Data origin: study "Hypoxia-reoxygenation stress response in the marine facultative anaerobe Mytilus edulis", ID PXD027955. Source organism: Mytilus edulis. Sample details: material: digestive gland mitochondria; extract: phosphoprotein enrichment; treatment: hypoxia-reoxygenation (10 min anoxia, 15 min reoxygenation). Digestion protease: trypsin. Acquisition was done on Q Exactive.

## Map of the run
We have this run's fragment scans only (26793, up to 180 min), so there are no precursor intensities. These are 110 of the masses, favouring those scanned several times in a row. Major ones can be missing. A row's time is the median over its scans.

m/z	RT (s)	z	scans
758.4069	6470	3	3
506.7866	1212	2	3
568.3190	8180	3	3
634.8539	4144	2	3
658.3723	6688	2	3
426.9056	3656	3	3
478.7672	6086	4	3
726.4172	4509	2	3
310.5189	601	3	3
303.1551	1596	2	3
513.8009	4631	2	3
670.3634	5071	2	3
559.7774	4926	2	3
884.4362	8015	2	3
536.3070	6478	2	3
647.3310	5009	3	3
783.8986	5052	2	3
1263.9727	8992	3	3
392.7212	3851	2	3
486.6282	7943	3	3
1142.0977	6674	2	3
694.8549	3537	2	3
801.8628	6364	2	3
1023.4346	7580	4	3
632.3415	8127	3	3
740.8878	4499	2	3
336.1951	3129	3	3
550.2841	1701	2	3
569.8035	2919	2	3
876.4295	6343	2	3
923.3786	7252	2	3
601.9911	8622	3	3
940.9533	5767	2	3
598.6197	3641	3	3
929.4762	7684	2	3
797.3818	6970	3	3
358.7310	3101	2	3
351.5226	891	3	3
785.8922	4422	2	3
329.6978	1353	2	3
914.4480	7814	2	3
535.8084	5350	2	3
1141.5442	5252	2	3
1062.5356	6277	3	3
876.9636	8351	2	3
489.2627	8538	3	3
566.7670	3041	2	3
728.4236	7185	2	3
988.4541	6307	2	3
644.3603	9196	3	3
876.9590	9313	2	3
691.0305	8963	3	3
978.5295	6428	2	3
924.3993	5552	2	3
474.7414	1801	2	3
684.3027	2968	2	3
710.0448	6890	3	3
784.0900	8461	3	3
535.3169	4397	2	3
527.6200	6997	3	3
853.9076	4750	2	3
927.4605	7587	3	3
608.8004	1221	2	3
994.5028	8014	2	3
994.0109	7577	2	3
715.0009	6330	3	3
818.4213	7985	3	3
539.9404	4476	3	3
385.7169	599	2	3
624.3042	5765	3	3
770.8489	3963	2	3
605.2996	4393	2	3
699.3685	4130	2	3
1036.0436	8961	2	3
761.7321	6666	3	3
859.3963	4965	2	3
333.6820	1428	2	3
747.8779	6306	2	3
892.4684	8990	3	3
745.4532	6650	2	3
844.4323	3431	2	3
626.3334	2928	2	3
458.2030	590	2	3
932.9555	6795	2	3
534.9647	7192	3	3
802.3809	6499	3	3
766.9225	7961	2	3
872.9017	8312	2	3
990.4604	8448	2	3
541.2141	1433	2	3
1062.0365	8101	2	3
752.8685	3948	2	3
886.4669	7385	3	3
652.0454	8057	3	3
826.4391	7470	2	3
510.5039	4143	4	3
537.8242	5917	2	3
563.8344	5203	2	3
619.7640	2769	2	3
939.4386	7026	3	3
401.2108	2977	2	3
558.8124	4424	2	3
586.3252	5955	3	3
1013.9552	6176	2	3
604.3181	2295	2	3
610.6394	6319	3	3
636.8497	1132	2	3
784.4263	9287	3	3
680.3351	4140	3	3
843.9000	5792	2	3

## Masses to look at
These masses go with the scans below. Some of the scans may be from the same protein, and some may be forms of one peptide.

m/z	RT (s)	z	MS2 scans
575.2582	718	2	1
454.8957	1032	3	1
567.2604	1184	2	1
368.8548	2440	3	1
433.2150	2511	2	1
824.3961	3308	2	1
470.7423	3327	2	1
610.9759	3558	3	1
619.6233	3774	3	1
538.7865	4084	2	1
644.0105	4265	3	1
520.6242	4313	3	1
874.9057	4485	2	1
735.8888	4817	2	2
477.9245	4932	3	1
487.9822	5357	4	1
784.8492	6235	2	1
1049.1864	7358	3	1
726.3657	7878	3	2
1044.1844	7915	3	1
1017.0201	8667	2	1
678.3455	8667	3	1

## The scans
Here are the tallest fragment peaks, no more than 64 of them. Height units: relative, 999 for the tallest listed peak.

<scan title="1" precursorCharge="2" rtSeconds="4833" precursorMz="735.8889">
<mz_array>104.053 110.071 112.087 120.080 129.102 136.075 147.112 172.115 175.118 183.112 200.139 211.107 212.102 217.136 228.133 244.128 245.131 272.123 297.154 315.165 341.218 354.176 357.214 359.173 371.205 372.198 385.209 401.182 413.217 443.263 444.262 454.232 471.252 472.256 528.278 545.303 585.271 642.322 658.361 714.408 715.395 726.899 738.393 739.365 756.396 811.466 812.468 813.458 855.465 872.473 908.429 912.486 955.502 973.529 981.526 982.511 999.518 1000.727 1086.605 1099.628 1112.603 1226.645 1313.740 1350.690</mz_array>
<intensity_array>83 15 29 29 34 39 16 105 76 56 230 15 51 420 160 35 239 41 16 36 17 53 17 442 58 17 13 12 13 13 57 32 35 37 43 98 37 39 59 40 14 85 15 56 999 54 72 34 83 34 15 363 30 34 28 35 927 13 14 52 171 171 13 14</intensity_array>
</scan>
Candidate peptides: {"MINISGVPNPTATR": "99%"}
Protein: Galectin (MEDL_52989, A0A8S3UEL1)
Fragment annotation: 175.118 (y1), 545.303 (y5), 756.396 (y7), 855.465 (y8), 912.486 (y9), 999.518 (y10), 1112.603 (y11), 1226.645 (y12), 245.131 (b2), 359.173 (b3), 472.256 (b4), 528.278 (y5-NH3), 642.322 (y6-NH3), 738.393 (y7-H2O), 739.365 (y7-NH3), 217.136 (a2), 444.262 (a4), 200.139 (int. IN-CO), 212.102 (int. PN), 228.133 (int. IN), 244.128 (int. SGV), 297.154 (int. NIS-H2O), 315.165 (int. NIS), 341.218 (int. INI), 357.214 (int. ISGV), 104.053 (imm. M), 112.087 (imm. R-NH3)

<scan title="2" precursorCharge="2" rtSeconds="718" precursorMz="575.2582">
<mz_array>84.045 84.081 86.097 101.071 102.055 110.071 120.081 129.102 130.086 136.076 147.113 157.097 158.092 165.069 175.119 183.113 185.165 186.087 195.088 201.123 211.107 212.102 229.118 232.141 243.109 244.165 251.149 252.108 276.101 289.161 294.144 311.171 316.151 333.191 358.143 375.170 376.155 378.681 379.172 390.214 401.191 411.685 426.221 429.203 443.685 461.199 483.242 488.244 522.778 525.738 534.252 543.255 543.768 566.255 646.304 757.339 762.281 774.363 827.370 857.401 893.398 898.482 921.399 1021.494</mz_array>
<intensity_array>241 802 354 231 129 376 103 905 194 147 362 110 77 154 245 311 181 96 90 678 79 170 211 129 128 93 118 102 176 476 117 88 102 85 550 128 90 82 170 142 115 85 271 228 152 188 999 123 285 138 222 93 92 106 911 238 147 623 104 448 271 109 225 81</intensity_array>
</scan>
Candidate peptides: {"EVM(+15.99)QYGHGGR": "99%"}
Protein: ERGIC1 (MEDL_16667, A0A8S3QZH7)
Fragment annotation: 175.119 (y1), 232.141 (y2), 289.161 (y3), 426.221 (y4), 483.242 (y5), 646.304 (y6), 774.363 (y7), 921.399 (y8), 461.199 (y8++), 229.118 (b2), 376.155 (b3), 158.092 (y1-NH3), 757.339 (y7-NH3), 379.172 (y7-NH3++), 857.401 (y8-CH4SO), 429.203 (y8-CH4SO++), 211.107 (b2-H2O), 358.143 (b3-H2O), 102.055 (a1), 201.123 (a2), 566.255 (p-H2O++), 195.088 (int. GH), 252.108 (int. GHG), 276.101 (int. M(+15.99)Q), 375.170 (int. VM(+15.99)Q), 84.045 (imm. E-H2O), 101.071 (imm. Q), 110.071 (imm. H), 136.076 (imm. Y)

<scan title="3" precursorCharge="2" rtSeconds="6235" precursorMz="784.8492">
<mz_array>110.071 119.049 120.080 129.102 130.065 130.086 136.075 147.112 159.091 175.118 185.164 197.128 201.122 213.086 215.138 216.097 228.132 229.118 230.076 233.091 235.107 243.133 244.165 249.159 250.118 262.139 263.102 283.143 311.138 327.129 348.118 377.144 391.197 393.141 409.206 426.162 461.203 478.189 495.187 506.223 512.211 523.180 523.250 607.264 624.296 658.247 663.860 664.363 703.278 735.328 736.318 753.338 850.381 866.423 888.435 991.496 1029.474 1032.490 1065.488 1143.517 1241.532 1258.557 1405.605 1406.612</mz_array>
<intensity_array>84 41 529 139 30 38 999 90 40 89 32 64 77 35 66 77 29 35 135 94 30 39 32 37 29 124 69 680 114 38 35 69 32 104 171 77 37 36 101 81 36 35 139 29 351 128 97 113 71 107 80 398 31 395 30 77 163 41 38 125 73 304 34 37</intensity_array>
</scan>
Candidate peptides: {"YFDNYIETNFDK": "99%"}
Protein: K Homology domain-containing protein (MEDL_6202, A0A8S3Q657)
Fragment annotation: 147.112 (y1), 262.139 (y2), 409.206 (y3), 523.250 (y4), 624.296 (y5), 753.338 (y6), 866.423 (y7), 1029.474 (y8), 1143.517 (y9), 1258.557 (y10), 1405.605 (y11), 311.138 (b2), 426.162 (b3), 703.278 (b5), 129.102 (y1-H2O), 130.086 (y1-NH3), 391.197 (y3-H2O), 506.223 (y4-NH3), 607.264 (y5-NH3), 735.328 (y6-H2O), 736.318 (y6-NH3), 1241.532 (y10-NH3), 523.180 (b4-NH3), 283.143 (a2), 215.138 (int. IE-CO), 216.097 (int. TN), 230.076 (int. DN), 235.107 (int. FD-CO), 243.133 (int. IE), 263.102 (int. FD), 377.144 (int. FDN), 393.141 (int. DNY), 478.189 (int. TNFD), 120.080 (imm. F), 136.075 (imm. Y), 1406.612 (y11 isotope)

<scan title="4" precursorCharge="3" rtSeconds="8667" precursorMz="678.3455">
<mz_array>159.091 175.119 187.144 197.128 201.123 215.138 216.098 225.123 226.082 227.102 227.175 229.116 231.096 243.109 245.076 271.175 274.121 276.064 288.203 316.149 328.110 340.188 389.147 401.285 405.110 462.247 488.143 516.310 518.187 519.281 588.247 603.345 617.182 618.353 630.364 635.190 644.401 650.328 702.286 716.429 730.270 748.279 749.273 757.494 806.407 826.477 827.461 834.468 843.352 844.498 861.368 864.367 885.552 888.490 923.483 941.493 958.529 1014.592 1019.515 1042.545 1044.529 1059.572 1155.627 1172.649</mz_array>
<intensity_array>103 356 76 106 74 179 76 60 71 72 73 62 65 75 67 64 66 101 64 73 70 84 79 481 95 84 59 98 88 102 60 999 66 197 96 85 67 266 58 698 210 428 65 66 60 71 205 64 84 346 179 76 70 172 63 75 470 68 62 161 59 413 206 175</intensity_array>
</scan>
Candidate peptides: {"LC(+57.02)DETEILTNQLSDLIR": "99%"}
Protein: Vinculin (MEDL_36897, A0A8S3SQS6)
Fragment annotation: 175.119 (y1), 288.203 (y2), 401.285 (y3), 516.310 (y4), 603.345 (y5), 716.429 (y6), 844.498 (y7), 958.529 (y8), 1059.572 (y9), 1172.649 (y10), 274.121 (b2), 389.147 (b3), 518.187 (b4), 748.279 (b6), 861.368 (b7), 271.175 (y2-NH3), 826.477 (y7-H2O), 827.461 (y7-NH3), 941.493 (y8-NH3), 1042.545 (y9-NH3), 1155.627 (y10-NH3), 730.270 (b6-H2O), 843.352 (b7-H2O), 187.144 (int. LT-CO), 197.128 (int. LT-H2O), 201.123 (int. LS), 215.138 (int. LT), 216.098 (int. TN), 227.175 (int. IL), 229.116 (int. DL), 231.096 (int. ET), 243.109 (int. NQ), 245.076 (int. DE), 276.064 (int. C(+57.02)D), 316.149 (int. LSD)

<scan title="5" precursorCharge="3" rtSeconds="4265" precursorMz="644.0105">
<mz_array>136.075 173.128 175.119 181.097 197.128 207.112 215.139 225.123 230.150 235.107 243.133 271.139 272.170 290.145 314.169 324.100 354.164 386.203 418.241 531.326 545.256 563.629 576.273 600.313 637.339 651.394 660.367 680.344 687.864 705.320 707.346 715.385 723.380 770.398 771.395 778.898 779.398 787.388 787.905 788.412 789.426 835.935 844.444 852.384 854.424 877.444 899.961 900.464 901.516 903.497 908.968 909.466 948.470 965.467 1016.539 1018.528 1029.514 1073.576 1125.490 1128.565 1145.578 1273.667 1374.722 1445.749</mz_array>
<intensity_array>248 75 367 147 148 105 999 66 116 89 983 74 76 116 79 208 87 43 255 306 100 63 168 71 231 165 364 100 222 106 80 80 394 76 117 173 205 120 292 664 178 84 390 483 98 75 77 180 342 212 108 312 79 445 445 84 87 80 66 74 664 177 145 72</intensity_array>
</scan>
Candidate peptides: {"IEIEATKEDLQEIKDR": "99%"}
Protein: K Homology domain-containing protein (MEDL_6202, A0A8S3Q657)
Fragment annotation: 175.119 (y1), 290.145 (y2), 418.241 (y3), 531.326 (y4), 660.367 (y5), 901.516 (y7), 1016.539 (y8), 1145.578 (y9), 1273.667 (y10), 637.339 (y10++), 1374.722 (y11), 687.864 (y11++), 1445.749 (y12), 723.380 (y12++), 787.905 (y13++), 844.444 (y14++), 908.968 (y15++), 243.133 (b2), 1029.514 (b9), 771.395 (y6-NH3), 386.203 (y6-NH3++), 778.898 (y13-H2O++), 779.398 (y13-NH3++), 835.935 (y14-NH3++), 899.961 (y15-H2O++), 900.464 (y15-NH3++), 225.123 (b2-H2O), 215.139 (a2), 230.150 (int. TK), 314.169 (int. IEA)

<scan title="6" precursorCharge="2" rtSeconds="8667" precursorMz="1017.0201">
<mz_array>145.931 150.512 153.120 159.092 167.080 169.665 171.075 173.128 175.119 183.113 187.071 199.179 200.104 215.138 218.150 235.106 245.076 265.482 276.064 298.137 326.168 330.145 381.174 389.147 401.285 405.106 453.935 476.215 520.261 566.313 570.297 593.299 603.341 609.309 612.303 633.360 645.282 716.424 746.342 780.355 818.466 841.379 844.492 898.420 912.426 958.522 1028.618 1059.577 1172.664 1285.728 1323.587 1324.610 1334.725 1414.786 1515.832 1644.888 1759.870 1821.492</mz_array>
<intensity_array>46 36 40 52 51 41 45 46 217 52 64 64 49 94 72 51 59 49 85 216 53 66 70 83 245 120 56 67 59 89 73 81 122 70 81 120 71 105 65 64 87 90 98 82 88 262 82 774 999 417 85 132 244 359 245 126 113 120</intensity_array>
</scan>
Same neutral mass as scan 4, in a different charge state and at about the same time. The peaks in common include scan 4's y1, y3, y5, y6, y7, y8, y9 and y10.
Candidate peptides: {"LC(+57.02)DETEILTNQLSDLIR": "99%"}
Protein: Vinculin (MEDL_36897, A0A8S3SQS6)
Fragment annotation: 175.119 (y1), 401.285 (y3), 603.341 (y5), 716.424 (y6), 844.492 (y7), 958.522 (y8), 1059.577 (y9), 1172.664 (y10), 1285.728 (y11), 1414.786 (y12), 1515.832 (y13), 1644.888 (y14), 389.147 (b3), 215.138 (int. LT), 245.076 (int. DE), 276.064 (int. C(+57.02)D), 405.106 (int. C(+57.02)DE)

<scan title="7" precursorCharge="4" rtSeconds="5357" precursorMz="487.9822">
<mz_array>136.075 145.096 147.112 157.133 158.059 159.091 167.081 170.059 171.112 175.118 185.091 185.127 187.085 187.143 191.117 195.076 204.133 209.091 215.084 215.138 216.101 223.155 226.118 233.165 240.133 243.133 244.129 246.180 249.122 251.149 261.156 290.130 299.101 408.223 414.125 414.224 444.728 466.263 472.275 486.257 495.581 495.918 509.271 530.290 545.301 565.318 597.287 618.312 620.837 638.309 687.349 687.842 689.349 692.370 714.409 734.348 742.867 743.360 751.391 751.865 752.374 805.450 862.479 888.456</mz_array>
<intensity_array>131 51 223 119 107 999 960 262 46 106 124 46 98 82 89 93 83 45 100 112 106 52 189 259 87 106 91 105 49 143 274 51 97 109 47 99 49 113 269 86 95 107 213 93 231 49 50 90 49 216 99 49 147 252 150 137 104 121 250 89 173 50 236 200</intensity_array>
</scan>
Candidate peptides: {"EMWEDEKIHLETFNK": "99%"}
Protein: 5-demethoxyubiquinone hydroxylase, mitochondrial (MEDL_43055, A0A8S3T9P7)
Fragment annotation: 147.112 (y1), 261.156 (y2), 408.223 (y3), 509.271 (y4), 638.309 (y5), 751.391 (y6), 888.456 (y7), 444.728 (y7++), 565.318 (y9++), 687.349 (y11++), 751.865 (y12++), 244.129 (y2-NH3), 620.837 (y10-H2O++), 742.867 (y12-H2O++), 743.360 (y12-NH3++), 159.091 (imm. W)

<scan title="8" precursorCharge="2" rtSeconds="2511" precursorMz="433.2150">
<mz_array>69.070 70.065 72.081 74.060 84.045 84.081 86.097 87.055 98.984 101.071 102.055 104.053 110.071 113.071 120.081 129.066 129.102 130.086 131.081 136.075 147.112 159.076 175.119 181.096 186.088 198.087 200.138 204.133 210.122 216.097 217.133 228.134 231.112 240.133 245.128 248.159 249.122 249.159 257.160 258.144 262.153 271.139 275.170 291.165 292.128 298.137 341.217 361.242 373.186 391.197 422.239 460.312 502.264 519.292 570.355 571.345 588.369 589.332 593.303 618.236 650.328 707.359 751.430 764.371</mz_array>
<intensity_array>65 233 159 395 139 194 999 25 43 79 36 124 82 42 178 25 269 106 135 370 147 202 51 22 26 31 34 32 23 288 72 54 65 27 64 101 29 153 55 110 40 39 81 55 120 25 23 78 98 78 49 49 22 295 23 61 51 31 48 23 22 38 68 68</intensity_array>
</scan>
Candidate peptides: {"TGGMPFQK": "99%"}
Protein: Galectin (MEDL_52989, A0A8S3UEL1)
Fragment annotation: 147.112 (y1), 275.170 (y2), 422.239 (y3), 519.292 (y4), 650.328 (y5), 707.359 (y6), 764.371 (y7), 159.076 (b2), 216.097 (b3), 129.102 (y1-H2O), 130.086 (y1-NH3), 257.160 (y2-H2O), 258.144 (y2-NH3), 502.264 (y4-NH3), 198.087 (b3-H2O), 74.060 (a1), 131.081 (a2), 373.186 (int. PFQ), 70.065 (imm. P), 84.045 (imm. Q-NH3), 84.081 (imm. K-NH3), 101.071 (imm. Q), 104.053 (imm. M), 120.081 (imm. F)

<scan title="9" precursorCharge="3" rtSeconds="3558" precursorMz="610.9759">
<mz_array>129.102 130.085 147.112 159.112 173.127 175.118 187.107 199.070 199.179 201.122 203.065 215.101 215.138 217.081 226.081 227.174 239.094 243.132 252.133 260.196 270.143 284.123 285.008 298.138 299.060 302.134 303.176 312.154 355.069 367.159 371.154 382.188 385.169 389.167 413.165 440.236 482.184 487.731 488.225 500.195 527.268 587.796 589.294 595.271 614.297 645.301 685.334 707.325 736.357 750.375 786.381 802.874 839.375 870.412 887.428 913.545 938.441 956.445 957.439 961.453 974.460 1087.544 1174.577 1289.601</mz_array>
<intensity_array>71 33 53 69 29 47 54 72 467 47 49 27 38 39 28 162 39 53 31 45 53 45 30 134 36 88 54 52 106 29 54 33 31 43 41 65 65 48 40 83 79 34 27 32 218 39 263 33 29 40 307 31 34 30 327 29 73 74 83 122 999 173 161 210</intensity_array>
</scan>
Candidate peptides: {"IIESVDSISTTASSHQR": "99%"}
Protein: ATP-dependent 6-phosphofructokinase (MEDL_38709, A0A8S3T2K9)
Fragment annotation: 175.118 (y1), 303.176 (y2), 440.236 (y3), 527.268 (y4), 614.297 (y5), 685.334 (y6), 786.381 (y7), 887.428 (y8), 974.460 (y9), 487.731 (y9++), 1087.544 (y10), 1174.577 (y11), 587.796 (y11++), 1289.601 (y12), 645.301 (y12++), 802.874 (y15++), 227.174 (b2), 956.445 (y9-H2O), 957.439 (y9-NH3), 199.179 (a2), 159.112 (int. SV-CO), 173.127 (int. SI-CO), 187.107 (int. SV), 199.070 (int. ES-H2O), 201.122 (int. SI), 203.065 (int. DS), 215.101 (int. VD), 215.138 (int. IE-CO), 217.081 (int. ES), 243.132 (int. IE), 284.123 (int. SVD-H2O), 302.134 (int. SVD), 389.167 (int. SVDS)

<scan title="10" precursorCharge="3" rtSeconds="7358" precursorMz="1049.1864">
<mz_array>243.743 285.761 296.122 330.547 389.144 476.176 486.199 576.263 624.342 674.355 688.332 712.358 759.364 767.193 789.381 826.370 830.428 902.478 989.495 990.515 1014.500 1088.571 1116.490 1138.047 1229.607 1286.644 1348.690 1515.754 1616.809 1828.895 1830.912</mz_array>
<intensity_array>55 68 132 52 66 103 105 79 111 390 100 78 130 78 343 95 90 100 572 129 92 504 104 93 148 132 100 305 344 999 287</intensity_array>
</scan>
Candidate peptides: {"M(+15.99)GAEAVLALMDAKPDTPAC(+57.02)VVSLDGNQTVR": "90%"}
Protein: ATP-dependent 6-phosphofructokinase (MEDL_38709, A0A8S3T2K9)
Fragment annotation: 674.355 (y6), 789.381 (y7), 902.478 (y8), 989.495 (y9), 1088.571 (y10), 1515.754 (y14), 1616.809 (y15), 1828.895 (y17), 1014.500 (y19++), 1229.607 (y23++), 476.176 (b5), 688.332 (b7), 759.364 (b8)

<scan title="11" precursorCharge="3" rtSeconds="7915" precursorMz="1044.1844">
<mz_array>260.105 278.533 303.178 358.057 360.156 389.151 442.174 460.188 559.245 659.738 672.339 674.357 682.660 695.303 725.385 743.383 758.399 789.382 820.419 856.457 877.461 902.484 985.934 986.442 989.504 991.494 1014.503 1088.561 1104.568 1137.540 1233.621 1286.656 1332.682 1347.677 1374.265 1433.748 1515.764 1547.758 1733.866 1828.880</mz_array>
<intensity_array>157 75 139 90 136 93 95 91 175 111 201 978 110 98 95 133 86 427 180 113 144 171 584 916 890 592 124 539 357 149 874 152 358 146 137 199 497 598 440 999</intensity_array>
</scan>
Candidate peptides: {"MGAEAVLALMDAKPDTPAC(+57.02)VVSLDGNQTVR selected as M+1": "99%"}
Protein: ATP-dependent 6-phosphofructokinase (MEDL_38709, A0A8S3T2K9)
Fragment annotation: 674.357 (y6), 789.382 (y7), 902.484 (y8), 989.504 (y9), 1088.561 (y10), 1347.677 (y12), 1515.764 (y14), 1828.880 (y17), 1014.503 (y19++), 1137.540 (y21++), 260.105 (b3), 389.151 (b4), 460.188 (b5), 559.245 (b6), 672.339 (b7), 743.383 (b8), 856.457 (b9), 442.174 (b5-H2O), 360.156 (int. LMD)

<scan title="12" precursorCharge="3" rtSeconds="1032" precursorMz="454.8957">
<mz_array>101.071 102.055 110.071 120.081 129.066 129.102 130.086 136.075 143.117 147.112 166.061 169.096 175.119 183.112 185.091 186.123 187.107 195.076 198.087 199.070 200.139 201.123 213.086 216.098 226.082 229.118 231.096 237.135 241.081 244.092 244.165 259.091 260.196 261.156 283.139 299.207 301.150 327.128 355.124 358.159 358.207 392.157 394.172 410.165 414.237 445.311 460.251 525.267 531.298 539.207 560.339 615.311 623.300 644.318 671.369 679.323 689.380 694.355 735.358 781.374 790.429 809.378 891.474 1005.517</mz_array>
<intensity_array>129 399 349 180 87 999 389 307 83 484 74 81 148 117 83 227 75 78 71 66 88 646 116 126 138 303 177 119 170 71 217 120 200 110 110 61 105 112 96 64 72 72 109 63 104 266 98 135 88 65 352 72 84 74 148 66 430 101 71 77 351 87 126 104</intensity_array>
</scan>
Candidate peptides: {"VEENTTEDGKIK": "99%"}
Protein: ATP-dependent 6-phosphofructokinase (MEDL_38709, A0A8S3T2K9)
Fragment annotation: 147.112 (y1), 260.196 (y2), 445.311 (y4), 560.339 (y5), 689.380 (y6), 790.429 (y7), 891.474 (y8), 1005.517 (y9), 229.118 (b2), 358.159 (b3), 129.102 (y1-H2O), 130.086 (y1-NH3), 671.369 (y6-H2O), 623.300 (y11-H2O++), 201.123 (a2), 299.207 (int. GKI), 301.150 (int. DGK), 414.237 (int. DGKI), 102.055 (imm. E)

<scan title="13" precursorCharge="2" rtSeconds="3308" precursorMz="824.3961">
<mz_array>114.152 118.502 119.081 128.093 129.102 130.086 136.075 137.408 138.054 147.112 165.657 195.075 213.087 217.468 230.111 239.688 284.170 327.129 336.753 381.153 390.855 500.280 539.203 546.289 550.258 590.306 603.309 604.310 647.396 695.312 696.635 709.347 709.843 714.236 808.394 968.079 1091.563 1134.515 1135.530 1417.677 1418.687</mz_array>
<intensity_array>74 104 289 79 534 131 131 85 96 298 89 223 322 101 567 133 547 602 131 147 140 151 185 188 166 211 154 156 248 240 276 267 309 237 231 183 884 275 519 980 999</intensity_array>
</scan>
Candidate peptides: {"TQPDNPDMTHLIHK selected as M+1": "75%", "TQPDN(+0.98)PDMTHLIHK": "10%"}
Deamidation and a 13C precursor both add about 1 Da.
Protein: ERGIC1 (MEDL_16667, A0A8S3QZH7)
Fragment annotation for the leading candidate: 147.112 (y1), 284.170 (y2), 647.396 (y5), 1091.563 (y9), 546.289 (y9++), 603.309 (y10++), 1417.677 (y12), 709.347 (y12++), 230.111 (b2), 129.102 (y1-H2O), 130.086 (y1-NH3), 213.087 (b2-NH3), 539.203 (b5-NH3), 327.129 (int. PDN), 695.312 (int. PDMTHL), 709.843 (y12++ isotope), 1418.687 (y12 isotope)

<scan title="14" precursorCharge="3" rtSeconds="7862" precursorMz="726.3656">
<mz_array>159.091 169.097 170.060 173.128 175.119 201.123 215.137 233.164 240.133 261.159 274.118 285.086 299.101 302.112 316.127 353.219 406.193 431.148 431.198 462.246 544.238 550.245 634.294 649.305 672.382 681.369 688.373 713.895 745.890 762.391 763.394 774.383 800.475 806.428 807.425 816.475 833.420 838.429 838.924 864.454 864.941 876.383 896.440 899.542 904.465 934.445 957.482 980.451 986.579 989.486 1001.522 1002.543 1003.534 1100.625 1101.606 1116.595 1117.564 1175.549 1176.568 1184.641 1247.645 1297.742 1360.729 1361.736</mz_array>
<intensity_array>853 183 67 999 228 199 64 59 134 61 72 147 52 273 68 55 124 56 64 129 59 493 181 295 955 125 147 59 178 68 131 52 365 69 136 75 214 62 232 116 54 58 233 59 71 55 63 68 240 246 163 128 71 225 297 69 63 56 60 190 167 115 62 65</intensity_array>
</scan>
Candidate peptides: {"MKPAFDWLADPAALVGSSGDK selected as M+1": "90%"}
Protein: Vinculin (MEDL_36897, A0A8S3SQS6)
Fragment annotation: 406.193 (y4), 550.245 (y6), 649.305 (y7), 762.391 (y8), 833.420 (y9), 904.465 (y10), 1001.522 (y11), 989.486 (b8), 1175.549 (b10), 240.133 (int. PAA), 353.219 (int. PAAL), 159.091 (imm. W), 763.394 (y8 isotope)

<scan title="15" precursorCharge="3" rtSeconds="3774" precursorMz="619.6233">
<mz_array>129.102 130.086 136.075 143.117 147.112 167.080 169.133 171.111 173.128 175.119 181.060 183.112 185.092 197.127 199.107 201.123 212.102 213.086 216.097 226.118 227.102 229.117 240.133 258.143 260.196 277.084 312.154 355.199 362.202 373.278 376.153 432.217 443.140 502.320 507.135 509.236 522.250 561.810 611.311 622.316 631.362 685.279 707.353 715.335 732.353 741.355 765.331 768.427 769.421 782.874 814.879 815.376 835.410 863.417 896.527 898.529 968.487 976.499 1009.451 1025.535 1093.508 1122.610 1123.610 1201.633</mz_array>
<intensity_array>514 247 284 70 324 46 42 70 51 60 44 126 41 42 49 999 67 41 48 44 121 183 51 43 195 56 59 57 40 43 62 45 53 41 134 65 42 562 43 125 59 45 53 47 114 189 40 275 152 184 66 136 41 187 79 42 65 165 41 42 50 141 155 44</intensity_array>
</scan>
Candidate peptides: {"DLM(+15.99)EDDPEKHEELLK": "99%"}
Protein: 5-demethoxyubiquinone hydroxylase, mitochondrial (MEDL_43055, A0A8S3T9P7)
Fragment annotation: 147.112 (y1), 260.196 (y2), 373.278 (y3), 502.320 (y4), 631.362 (y5), 768.427 (y6), 896.527 (y7), 1122.610 (y9), 561.810 (y9++), 741.355 (y12++), 814.879 (y13++), 229.117 (b2), 376.153 (b3), 129.102 (y1-H2O), 130.086 (y1-NH3), 732.353 (y12-H2O++), 782.874 (y13-CH4SO++), 312.154 (b3-CH4SO), 201.123 (a2), 185.092 (int. DP-CO), 199.107 (int. PE-CO), 213.086 (int. DP), 227.102 (int. PE), 240.133 (int. EK-H2O), 258.143 (int. EK), 277.084 (int. M(+15.99)E), 507.135 (int. M(+15.99)EDD), 509.236 (int. HEEL), 1123.610 (y9 isotope)

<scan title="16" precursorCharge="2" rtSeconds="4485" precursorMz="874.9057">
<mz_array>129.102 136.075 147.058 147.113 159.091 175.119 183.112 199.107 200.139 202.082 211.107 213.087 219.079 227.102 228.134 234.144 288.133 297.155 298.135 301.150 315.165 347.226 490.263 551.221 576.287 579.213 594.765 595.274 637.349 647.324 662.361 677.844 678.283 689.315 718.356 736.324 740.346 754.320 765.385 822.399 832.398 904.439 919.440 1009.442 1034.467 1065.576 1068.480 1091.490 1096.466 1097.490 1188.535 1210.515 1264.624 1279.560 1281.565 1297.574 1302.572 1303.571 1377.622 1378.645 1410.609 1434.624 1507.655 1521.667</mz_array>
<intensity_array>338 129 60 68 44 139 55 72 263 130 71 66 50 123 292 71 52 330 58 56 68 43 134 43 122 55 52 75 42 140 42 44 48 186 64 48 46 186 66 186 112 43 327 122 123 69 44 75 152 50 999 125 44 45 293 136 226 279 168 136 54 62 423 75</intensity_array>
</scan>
Candidate peptides: {"NLSMNPGDSNAATNWR selected as M+1": "80%", "NLSMN(+0.98)PGDSNAATNWR": "5%"}
Deamidation and a 13C precursor both add about 1 Da.
Protein: Vinculin (MEDL_36897, A0A8S3SQS6)
Fragment annotation for the leading candidate: 175.119 (y1), 576.287 (y4), 647.324 (y5), 718.356 (y6), 832.398 (y7), 919.440 (y8), 1034.467 (y9), 1091.490 (y10), 1188.535 (y11), 594.765 (y11++), 1302.572 (y12), 228.134 (b2), 315.165 (b3), 211.107 (b2-NH3), 297.155 (b3-H2O), 298.135 (b3-NH3), 200.139 (a2), 202.082 (int. SN), 219.079 (int. SM), 159.091 (imm. W), 1303.571 (y12 isotope)

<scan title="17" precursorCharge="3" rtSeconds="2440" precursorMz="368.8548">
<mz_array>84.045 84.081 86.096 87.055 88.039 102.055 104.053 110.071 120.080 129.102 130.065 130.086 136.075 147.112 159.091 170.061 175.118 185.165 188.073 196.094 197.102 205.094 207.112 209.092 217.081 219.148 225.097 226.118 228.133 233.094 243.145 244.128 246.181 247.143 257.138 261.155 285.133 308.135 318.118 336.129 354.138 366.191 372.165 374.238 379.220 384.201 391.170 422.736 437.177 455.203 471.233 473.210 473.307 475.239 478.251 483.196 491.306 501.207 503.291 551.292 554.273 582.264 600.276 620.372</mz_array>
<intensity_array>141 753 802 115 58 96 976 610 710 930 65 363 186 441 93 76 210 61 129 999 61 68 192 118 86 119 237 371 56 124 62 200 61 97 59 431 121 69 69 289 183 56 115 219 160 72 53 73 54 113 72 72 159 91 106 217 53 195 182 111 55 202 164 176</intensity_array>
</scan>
Candidate peptides: {"MESHFVINK": "99%"}
Protein: ERGIC1 (MEDL_16667, A0A8S3QZH7)
Fragment annotation: 147.112 (y1), 261.155 (y2), 374.238 (y3), 473.307 (y4), 620.372 (y5), 379.220 (y6++), 422.736 (y7++), 129.102 (y1-H2O), 130.086 (y1-NH3), 243.145 (y2-H2O), 244.128 (y2-NH3), 478.251 (y8-H2O++), 233.094 (a2), 197.102 (int. SH-CO), 217.081 (int. ES), 219.148 (int. FV-CO), 225.097 (int. SH), 228.133 (int. IN), 247.143 (int. FV), 257.138 (int. HF-CO), 285.133 (int. HF), 336.129 (int. ESH-H2O), 354.138 (int. ESH), 372.165 (int. SHF), 384.201 (int. HFV), 471.233 (int. SHFV), 501.207 (int. ESHF), 84.045 (imm. E-H2O), 84.081 (imm. K-NH3), 86.096 (imm. L/I), 87.055 (imm. N), 102.055 (imm. E), 104.053 (imm. M), 110.071 (imm. H), 120.080 (imm. F)

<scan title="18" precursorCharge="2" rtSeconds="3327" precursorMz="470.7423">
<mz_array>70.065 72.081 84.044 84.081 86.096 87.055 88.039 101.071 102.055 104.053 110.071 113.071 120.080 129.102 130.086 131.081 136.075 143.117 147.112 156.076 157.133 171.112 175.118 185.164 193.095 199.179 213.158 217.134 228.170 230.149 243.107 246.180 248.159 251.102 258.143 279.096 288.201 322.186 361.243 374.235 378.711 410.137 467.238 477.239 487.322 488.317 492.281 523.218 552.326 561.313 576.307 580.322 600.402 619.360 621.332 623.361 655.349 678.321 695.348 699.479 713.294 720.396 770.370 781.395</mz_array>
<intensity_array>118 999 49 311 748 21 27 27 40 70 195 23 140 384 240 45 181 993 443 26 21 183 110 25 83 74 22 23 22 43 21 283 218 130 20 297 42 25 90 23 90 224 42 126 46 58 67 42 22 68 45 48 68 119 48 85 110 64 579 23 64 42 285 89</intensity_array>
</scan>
Candidate peptides: {"AVDYMITK": "99%"}
Protein: ATP-dependent 6-phosphofructokinase (MEDL_38709, A0A8S3T2K9)
Fragment annotation: 147.112 (y1), 248.159 (y2), 361.243 (y3), 492.281 (y4), 655.349 (y5), 770.370 (y6), 171.112 (b2), 129.102 (y1-H2O), 130.086 (y1-NH3), 230.149 (y2-H2O), 143.117 (a2), 258.143 (a3), 251.102 (int. DY-CO), 279.096 (int. DY), 410.137 (int. DYM), 523.218 (int. DYMI), 72.081 (imm. V), 84.081 (imm. K-NH3), 86.096 (imm. L/I), 88.039 (imm. D), 104.053 (imm. M), 136.075 (imm. Y)

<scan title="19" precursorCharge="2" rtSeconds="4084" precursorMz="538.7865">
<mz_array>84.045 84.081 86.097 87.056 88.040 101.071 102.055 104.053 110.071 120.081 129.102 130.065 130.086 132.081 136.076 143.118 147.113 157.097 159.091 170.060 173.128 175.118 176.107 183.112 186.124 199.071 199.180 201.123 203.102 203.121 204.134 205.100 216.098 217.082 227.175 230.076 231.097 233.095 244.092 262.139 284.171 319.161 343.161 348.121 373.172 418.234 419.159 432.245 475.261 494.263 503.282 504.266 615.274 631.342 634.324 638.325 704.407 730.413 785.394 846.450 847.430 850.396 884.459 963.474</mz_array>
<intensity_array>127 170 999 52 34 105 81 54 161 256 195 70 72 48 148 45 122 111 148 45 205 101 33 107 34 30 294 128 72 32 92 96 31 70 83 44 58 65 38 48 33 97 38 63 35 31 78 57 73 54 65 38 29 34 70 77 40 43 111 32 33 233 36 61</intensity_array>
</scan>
Candidate peptides: {"ILSEMAIDGK": "99%"}
Protein: FAD dependent oxidoreductase domain-containing protein (MEDL_7710, A0A8S3QAD1)
Fragment annotation: 147.113 (y1), 204.134 (y2), 319.161 (y3), 432.245 (y4), 503.282 (y5), 634.324 (y6), 850.396 (y8), 963.474 (y9), 227.175 (b2), 129.102 (y1-H2O), 130.086 (y1-NH3), 186.124 (y2-H2O), 199.180 (a2), 348.121 (int. SEM), 419.159 (int. SEMA), 84.045 (imm. E-H2O), 84.081 (imm. K-NH3), 86.097 (imm. L/I), 88.040 (imm. D), 102.055 (imm. E), 104.053 (imm. M)

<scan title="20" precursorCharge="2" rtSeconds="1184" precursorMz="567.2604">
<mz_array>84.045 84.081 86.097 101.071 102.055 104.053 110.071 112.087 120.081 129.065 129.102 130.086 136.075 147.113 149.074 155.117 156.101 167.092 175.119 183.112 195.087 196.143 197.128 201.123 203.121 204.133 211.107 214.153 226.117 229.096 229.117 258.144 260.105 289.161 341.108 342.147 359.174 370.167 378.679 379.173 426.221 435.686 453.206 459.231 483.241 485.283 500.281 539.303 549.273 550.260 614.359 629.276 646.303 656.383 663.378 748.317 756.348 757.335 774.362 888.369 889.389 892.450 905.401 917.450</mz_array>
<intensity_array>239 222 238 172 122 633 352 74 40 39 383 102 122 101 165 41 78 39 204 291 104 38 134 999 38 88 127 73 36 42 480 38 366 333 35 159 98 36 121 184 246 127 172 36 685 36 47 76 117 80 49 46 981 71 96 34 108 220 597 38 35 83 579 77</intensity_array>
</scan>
Relative to scan 2, this peptide measures about 16.00 Da lighter. The peaks in common include scan 2's b2, y1, y3, y4, y5, y6 and y7. Moved by the same mass, divided by the ion's charge: scan 2's y8 to 905.401, y8++ to 453.206.
Candidate peptides: {"EVMQYGHGGR": "99%"}
Protein: ERGIC1 (MEDL_16667, A0A8S3QZH7)
Fragment annotation: 175.119 (y1), 289.161 (y3), 426.221 (y4), 483.241 (y5), 646.303 (y6), 774.362 (y7), 905.401 (y8), 453.206 (y8++), 229.117 (b2), 629.276 (y6-NH3), 757.335 (y7-NH3), 379.173 (y7-NH3++), 888.369 (y8-NH3), 211.107 (b2-H2O), 342.147 (b3-H2O), 102.055 (a1), 201.123 (a2), 167.092 (int. GH-CO), 195.087 (int. GH), 260.105 (int. MQ), 359.174 (int. VMQ), 84.045 (imm. E-H2O), 101.071 (imm. Q), 104.053 (imm. M), 110.071 (imm. H), 112.087 (imm. R-NH3), 136.075 (imm. Y)

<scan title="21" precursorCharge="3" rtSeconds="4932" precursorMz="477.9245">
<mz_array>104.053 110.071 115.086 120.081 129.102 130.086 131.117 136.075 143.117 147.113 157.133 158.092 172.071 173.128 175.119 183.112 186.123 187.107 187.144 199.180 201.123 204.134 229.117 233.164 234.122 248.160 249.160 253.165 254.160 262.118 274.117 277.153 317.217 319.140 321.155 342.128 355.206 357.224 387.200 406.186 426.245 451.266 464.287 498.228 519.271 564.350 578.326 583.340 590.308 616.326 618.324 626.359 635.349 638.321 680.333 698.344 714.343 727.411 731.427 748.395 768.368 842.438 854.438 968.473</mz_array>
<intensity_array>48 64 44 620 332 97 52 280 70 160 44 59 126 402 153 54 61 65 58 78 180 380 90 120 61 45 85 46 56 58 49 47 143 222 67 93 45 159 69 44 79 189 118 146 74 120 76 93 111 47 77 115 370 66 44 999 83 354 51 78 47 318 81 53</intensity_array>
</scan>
Candidate peptides: {"SLRPEDVGNFIGK": "99%"}
Protein: K Homology domain-containing protein (MEDL_6202, A0A8S3Q657)
Fragment annotation: 147.113 (y1), 204.134 (y2), 317.217 (y3), 464.287 (y4), 578.326 (y5), 635.349 (y6), 616.326 (y11++), 201.123 (b2), 357.224 (b3), 698.344 (b6), 854.438 (b8), 968.473 (b9), 129.102 (y1-H2O), 130.086 (y1-NH3), 186.123 (y2-H2O), 187.107 (y2-NH3), 618.324 (y6-NH3), 183.112 (b2-H2O), 680.333 (b6-H2O), 173.128 (a2), 172.071 (int. GN), 234.122 (int. NF-CO), 254.160 (int. RP), 262.118 (int. NF), 319.140 (int. GNF), 342.128 (int. PED), 498.228 (int. RPED), 120.081 (imm. F)

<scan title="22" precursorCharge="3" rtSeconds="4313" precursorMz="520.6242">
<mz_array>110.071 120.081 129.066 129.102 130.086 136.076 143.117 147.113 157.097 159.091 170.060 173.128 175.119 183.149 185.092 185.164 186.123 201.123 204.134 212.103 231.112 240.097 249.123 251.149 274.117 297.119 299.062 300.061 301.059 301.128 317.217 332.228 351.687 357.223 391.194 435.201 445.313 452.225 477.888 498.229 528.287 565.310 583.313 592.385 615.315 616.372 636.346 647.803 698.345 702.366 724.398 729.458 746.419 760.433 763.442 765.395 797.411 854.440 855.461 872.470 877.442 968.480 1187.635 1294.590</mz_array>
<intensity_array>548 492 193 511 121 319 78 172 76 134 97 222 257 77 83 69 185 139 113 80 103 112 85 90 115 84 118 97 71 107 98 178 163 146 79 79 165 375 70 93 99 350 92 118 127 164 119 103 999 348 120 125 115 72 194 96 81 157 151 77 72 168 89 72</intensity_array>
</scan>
Compared with scan 21, the neutral mass is about 128.10 Da heavier. Recurring here: that scan's b2, b3, b6, b8, b9 and y1. Shifted by that mass: scan 21's y2 to 332.228 (y3 here), y3 to 445.313 (y4 here), y4 to 592.385 (y5 here), y6 to 763.442 (y7 here).
Candidate peptides: {"SLRPEDVGNFIGKK": "98%"}
Protein: K Homology domain-containing protein (MEDL_6202, A0A8S3Q657)
Fragment annotation: 147.113 (y1), 332.228 (y3), 445.313 (y4), 592.385 (y5), 763.442 (y7), 201.123 (b2), 357.223 (b3), 583.313 (b5), 698.345 (b6), 797.411 (b7), 854.440 (b8), 968.480 (b9), 129.102 (y1-H2O), 130.086 (y1-NH3), 746.419 (y7-NH3), 565.310 (b5-H2O), 173.128 (a2), 498.229 (int. RPED), 120.081 (imm. F)

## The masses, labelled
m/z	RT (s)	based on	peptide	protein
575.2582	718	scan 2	EVM(+15.99)QYGHGGR	ERGIC1 (A0A8S3QZH7)
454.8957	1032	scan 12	VEENTTEDGKIK	ATP-dependent 6-phosphofructokinase (A0A8S3T2K9)
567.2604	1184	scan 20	EVMQYGHGGR	ERGIC1 (A0A8S3QZH7)
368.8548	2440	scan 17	MESHFVINK	ERGIC1 (A0A8S3QZH7)
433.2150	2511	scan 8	TGGMPFQK	Galectin (A0A8S3UEL1)
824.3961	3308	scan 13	TQPDNPDMTHLIHK selected as M+1 (uncertain)	ERGIC1 (A0A8S3QZH7)
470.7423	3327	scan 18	AVDYMITK	ATP-dependent 6-phosphofructokinase (A0A8S3T2K9)
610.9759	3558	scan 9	IIESVDSISTTASSHQR	ATP-dependent 6-phosphofructokinase (A0A8S3T2K9)
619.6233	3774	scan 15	DLM(+15.99)EDDPEKHEELLK	5-demethoxyubiquinone hydroxylase, mitochondrial (A0A8S3T9P7)
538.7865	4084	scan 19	ILSEMAIDGK	FAD dependent oxidoreductase domain-containing protein (A0A8S3QAD1)
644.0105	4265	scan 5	IEIEATKEDLQEIKDR	K Homology domain-containing protein (A0A8S3Q657)
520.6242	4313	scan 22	SLRPEDVGNFIGKK	K Homology domain-containing protein (A0A8S3Q657)
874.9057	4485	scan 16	NLSMNPGDSNAATNWR selected as M+1 (uncertain)	Vinculin (A0A8S3SQS6)
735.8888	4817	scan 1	MINISGVPNPTATR	Galectin (A0A8S3UEL1)
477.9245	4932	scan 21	SLRPEDVGNFIGK	K Homology domain-containing protein (A0A8S3Q657)
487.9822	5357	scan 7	EMWEDEKIHLETFNK	5-demethoxyubiquinone hydroxylase, mitochondrial (A0A8S3T9P7)
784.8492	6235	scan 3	YFDNYIETNFDK	K Homology domain-containing protein (A0A8S3Q657)
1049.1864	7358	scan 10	M(+15.99)GAEAVLALMDAKPDTPAC(+57.02)VVSLDGNQTVR	ATP-dependent 6-phosphofructokinase (A0A8S3T2K9)
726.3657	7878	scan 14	MKPAFDWLADPAALVGSSGDK selected as M+1	Vinculin (A0A8S3SQS6)
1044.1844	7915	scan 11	MGAEAVLALMDAKPDTPAC(+57.02)VVSLDGNQTVR selected as M+1	ATP-dependent 6-phosphofructokinase (A0A8S3T2K9)
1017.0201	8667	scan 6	LC(+57.02)DETEILTNQLSDLIR	Vinculin (A0A8S3SQS6)
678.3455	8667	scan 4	LC(+57.02)DETEILTNQLSDLIR	Vinculin (A0A8S3SQS6)

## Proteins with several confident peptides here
- Scans 1 and 8: 2 peptides of Galectin (MEDL_52989, A0A8S3UEL1). These scans cover residues 86-93 and 235-248 of its 357 residues.
- Scans 2, 13, 17 and 20: 3 peptides of ERGIC1 (MEDL_16667, A0A8S3QZH7). These scans cover residues 116-124, 138-151 and 250-259 of its 325 residues.
- Scans 3, 5, 21 and 22: 4 peptides of K Homology domain-containing protein (MEDL_6202, A0A8S3Q657). These scans cover residues 91-102, 185-198 and 225-240 of its 310 residues.
- Scans 4, 6, 14 and 16: 3 peptides of Vinculin (MEDL_36897, A0A8S3SQS6). These scans cover residues 12-32, 173-189 and 433-448 of its 709 residues.
- Scans 7 and 15: 2 peptides of 5-demethoxyubiquinone hydroxylase, mitochondrial (MEDL_43055, A0A8S3T9P7). These scans cover residues 47-61 and 117-131 of its 179 residues.
- Scans 9, 10, 11, 12 and 18: 4 peptides of ATP-dependent 6-phosphofructokinase (MEDL_38709, A0A8S3T2K9). These scans cover residues 203-219, 334-363 and 725-744 of its 821 residues.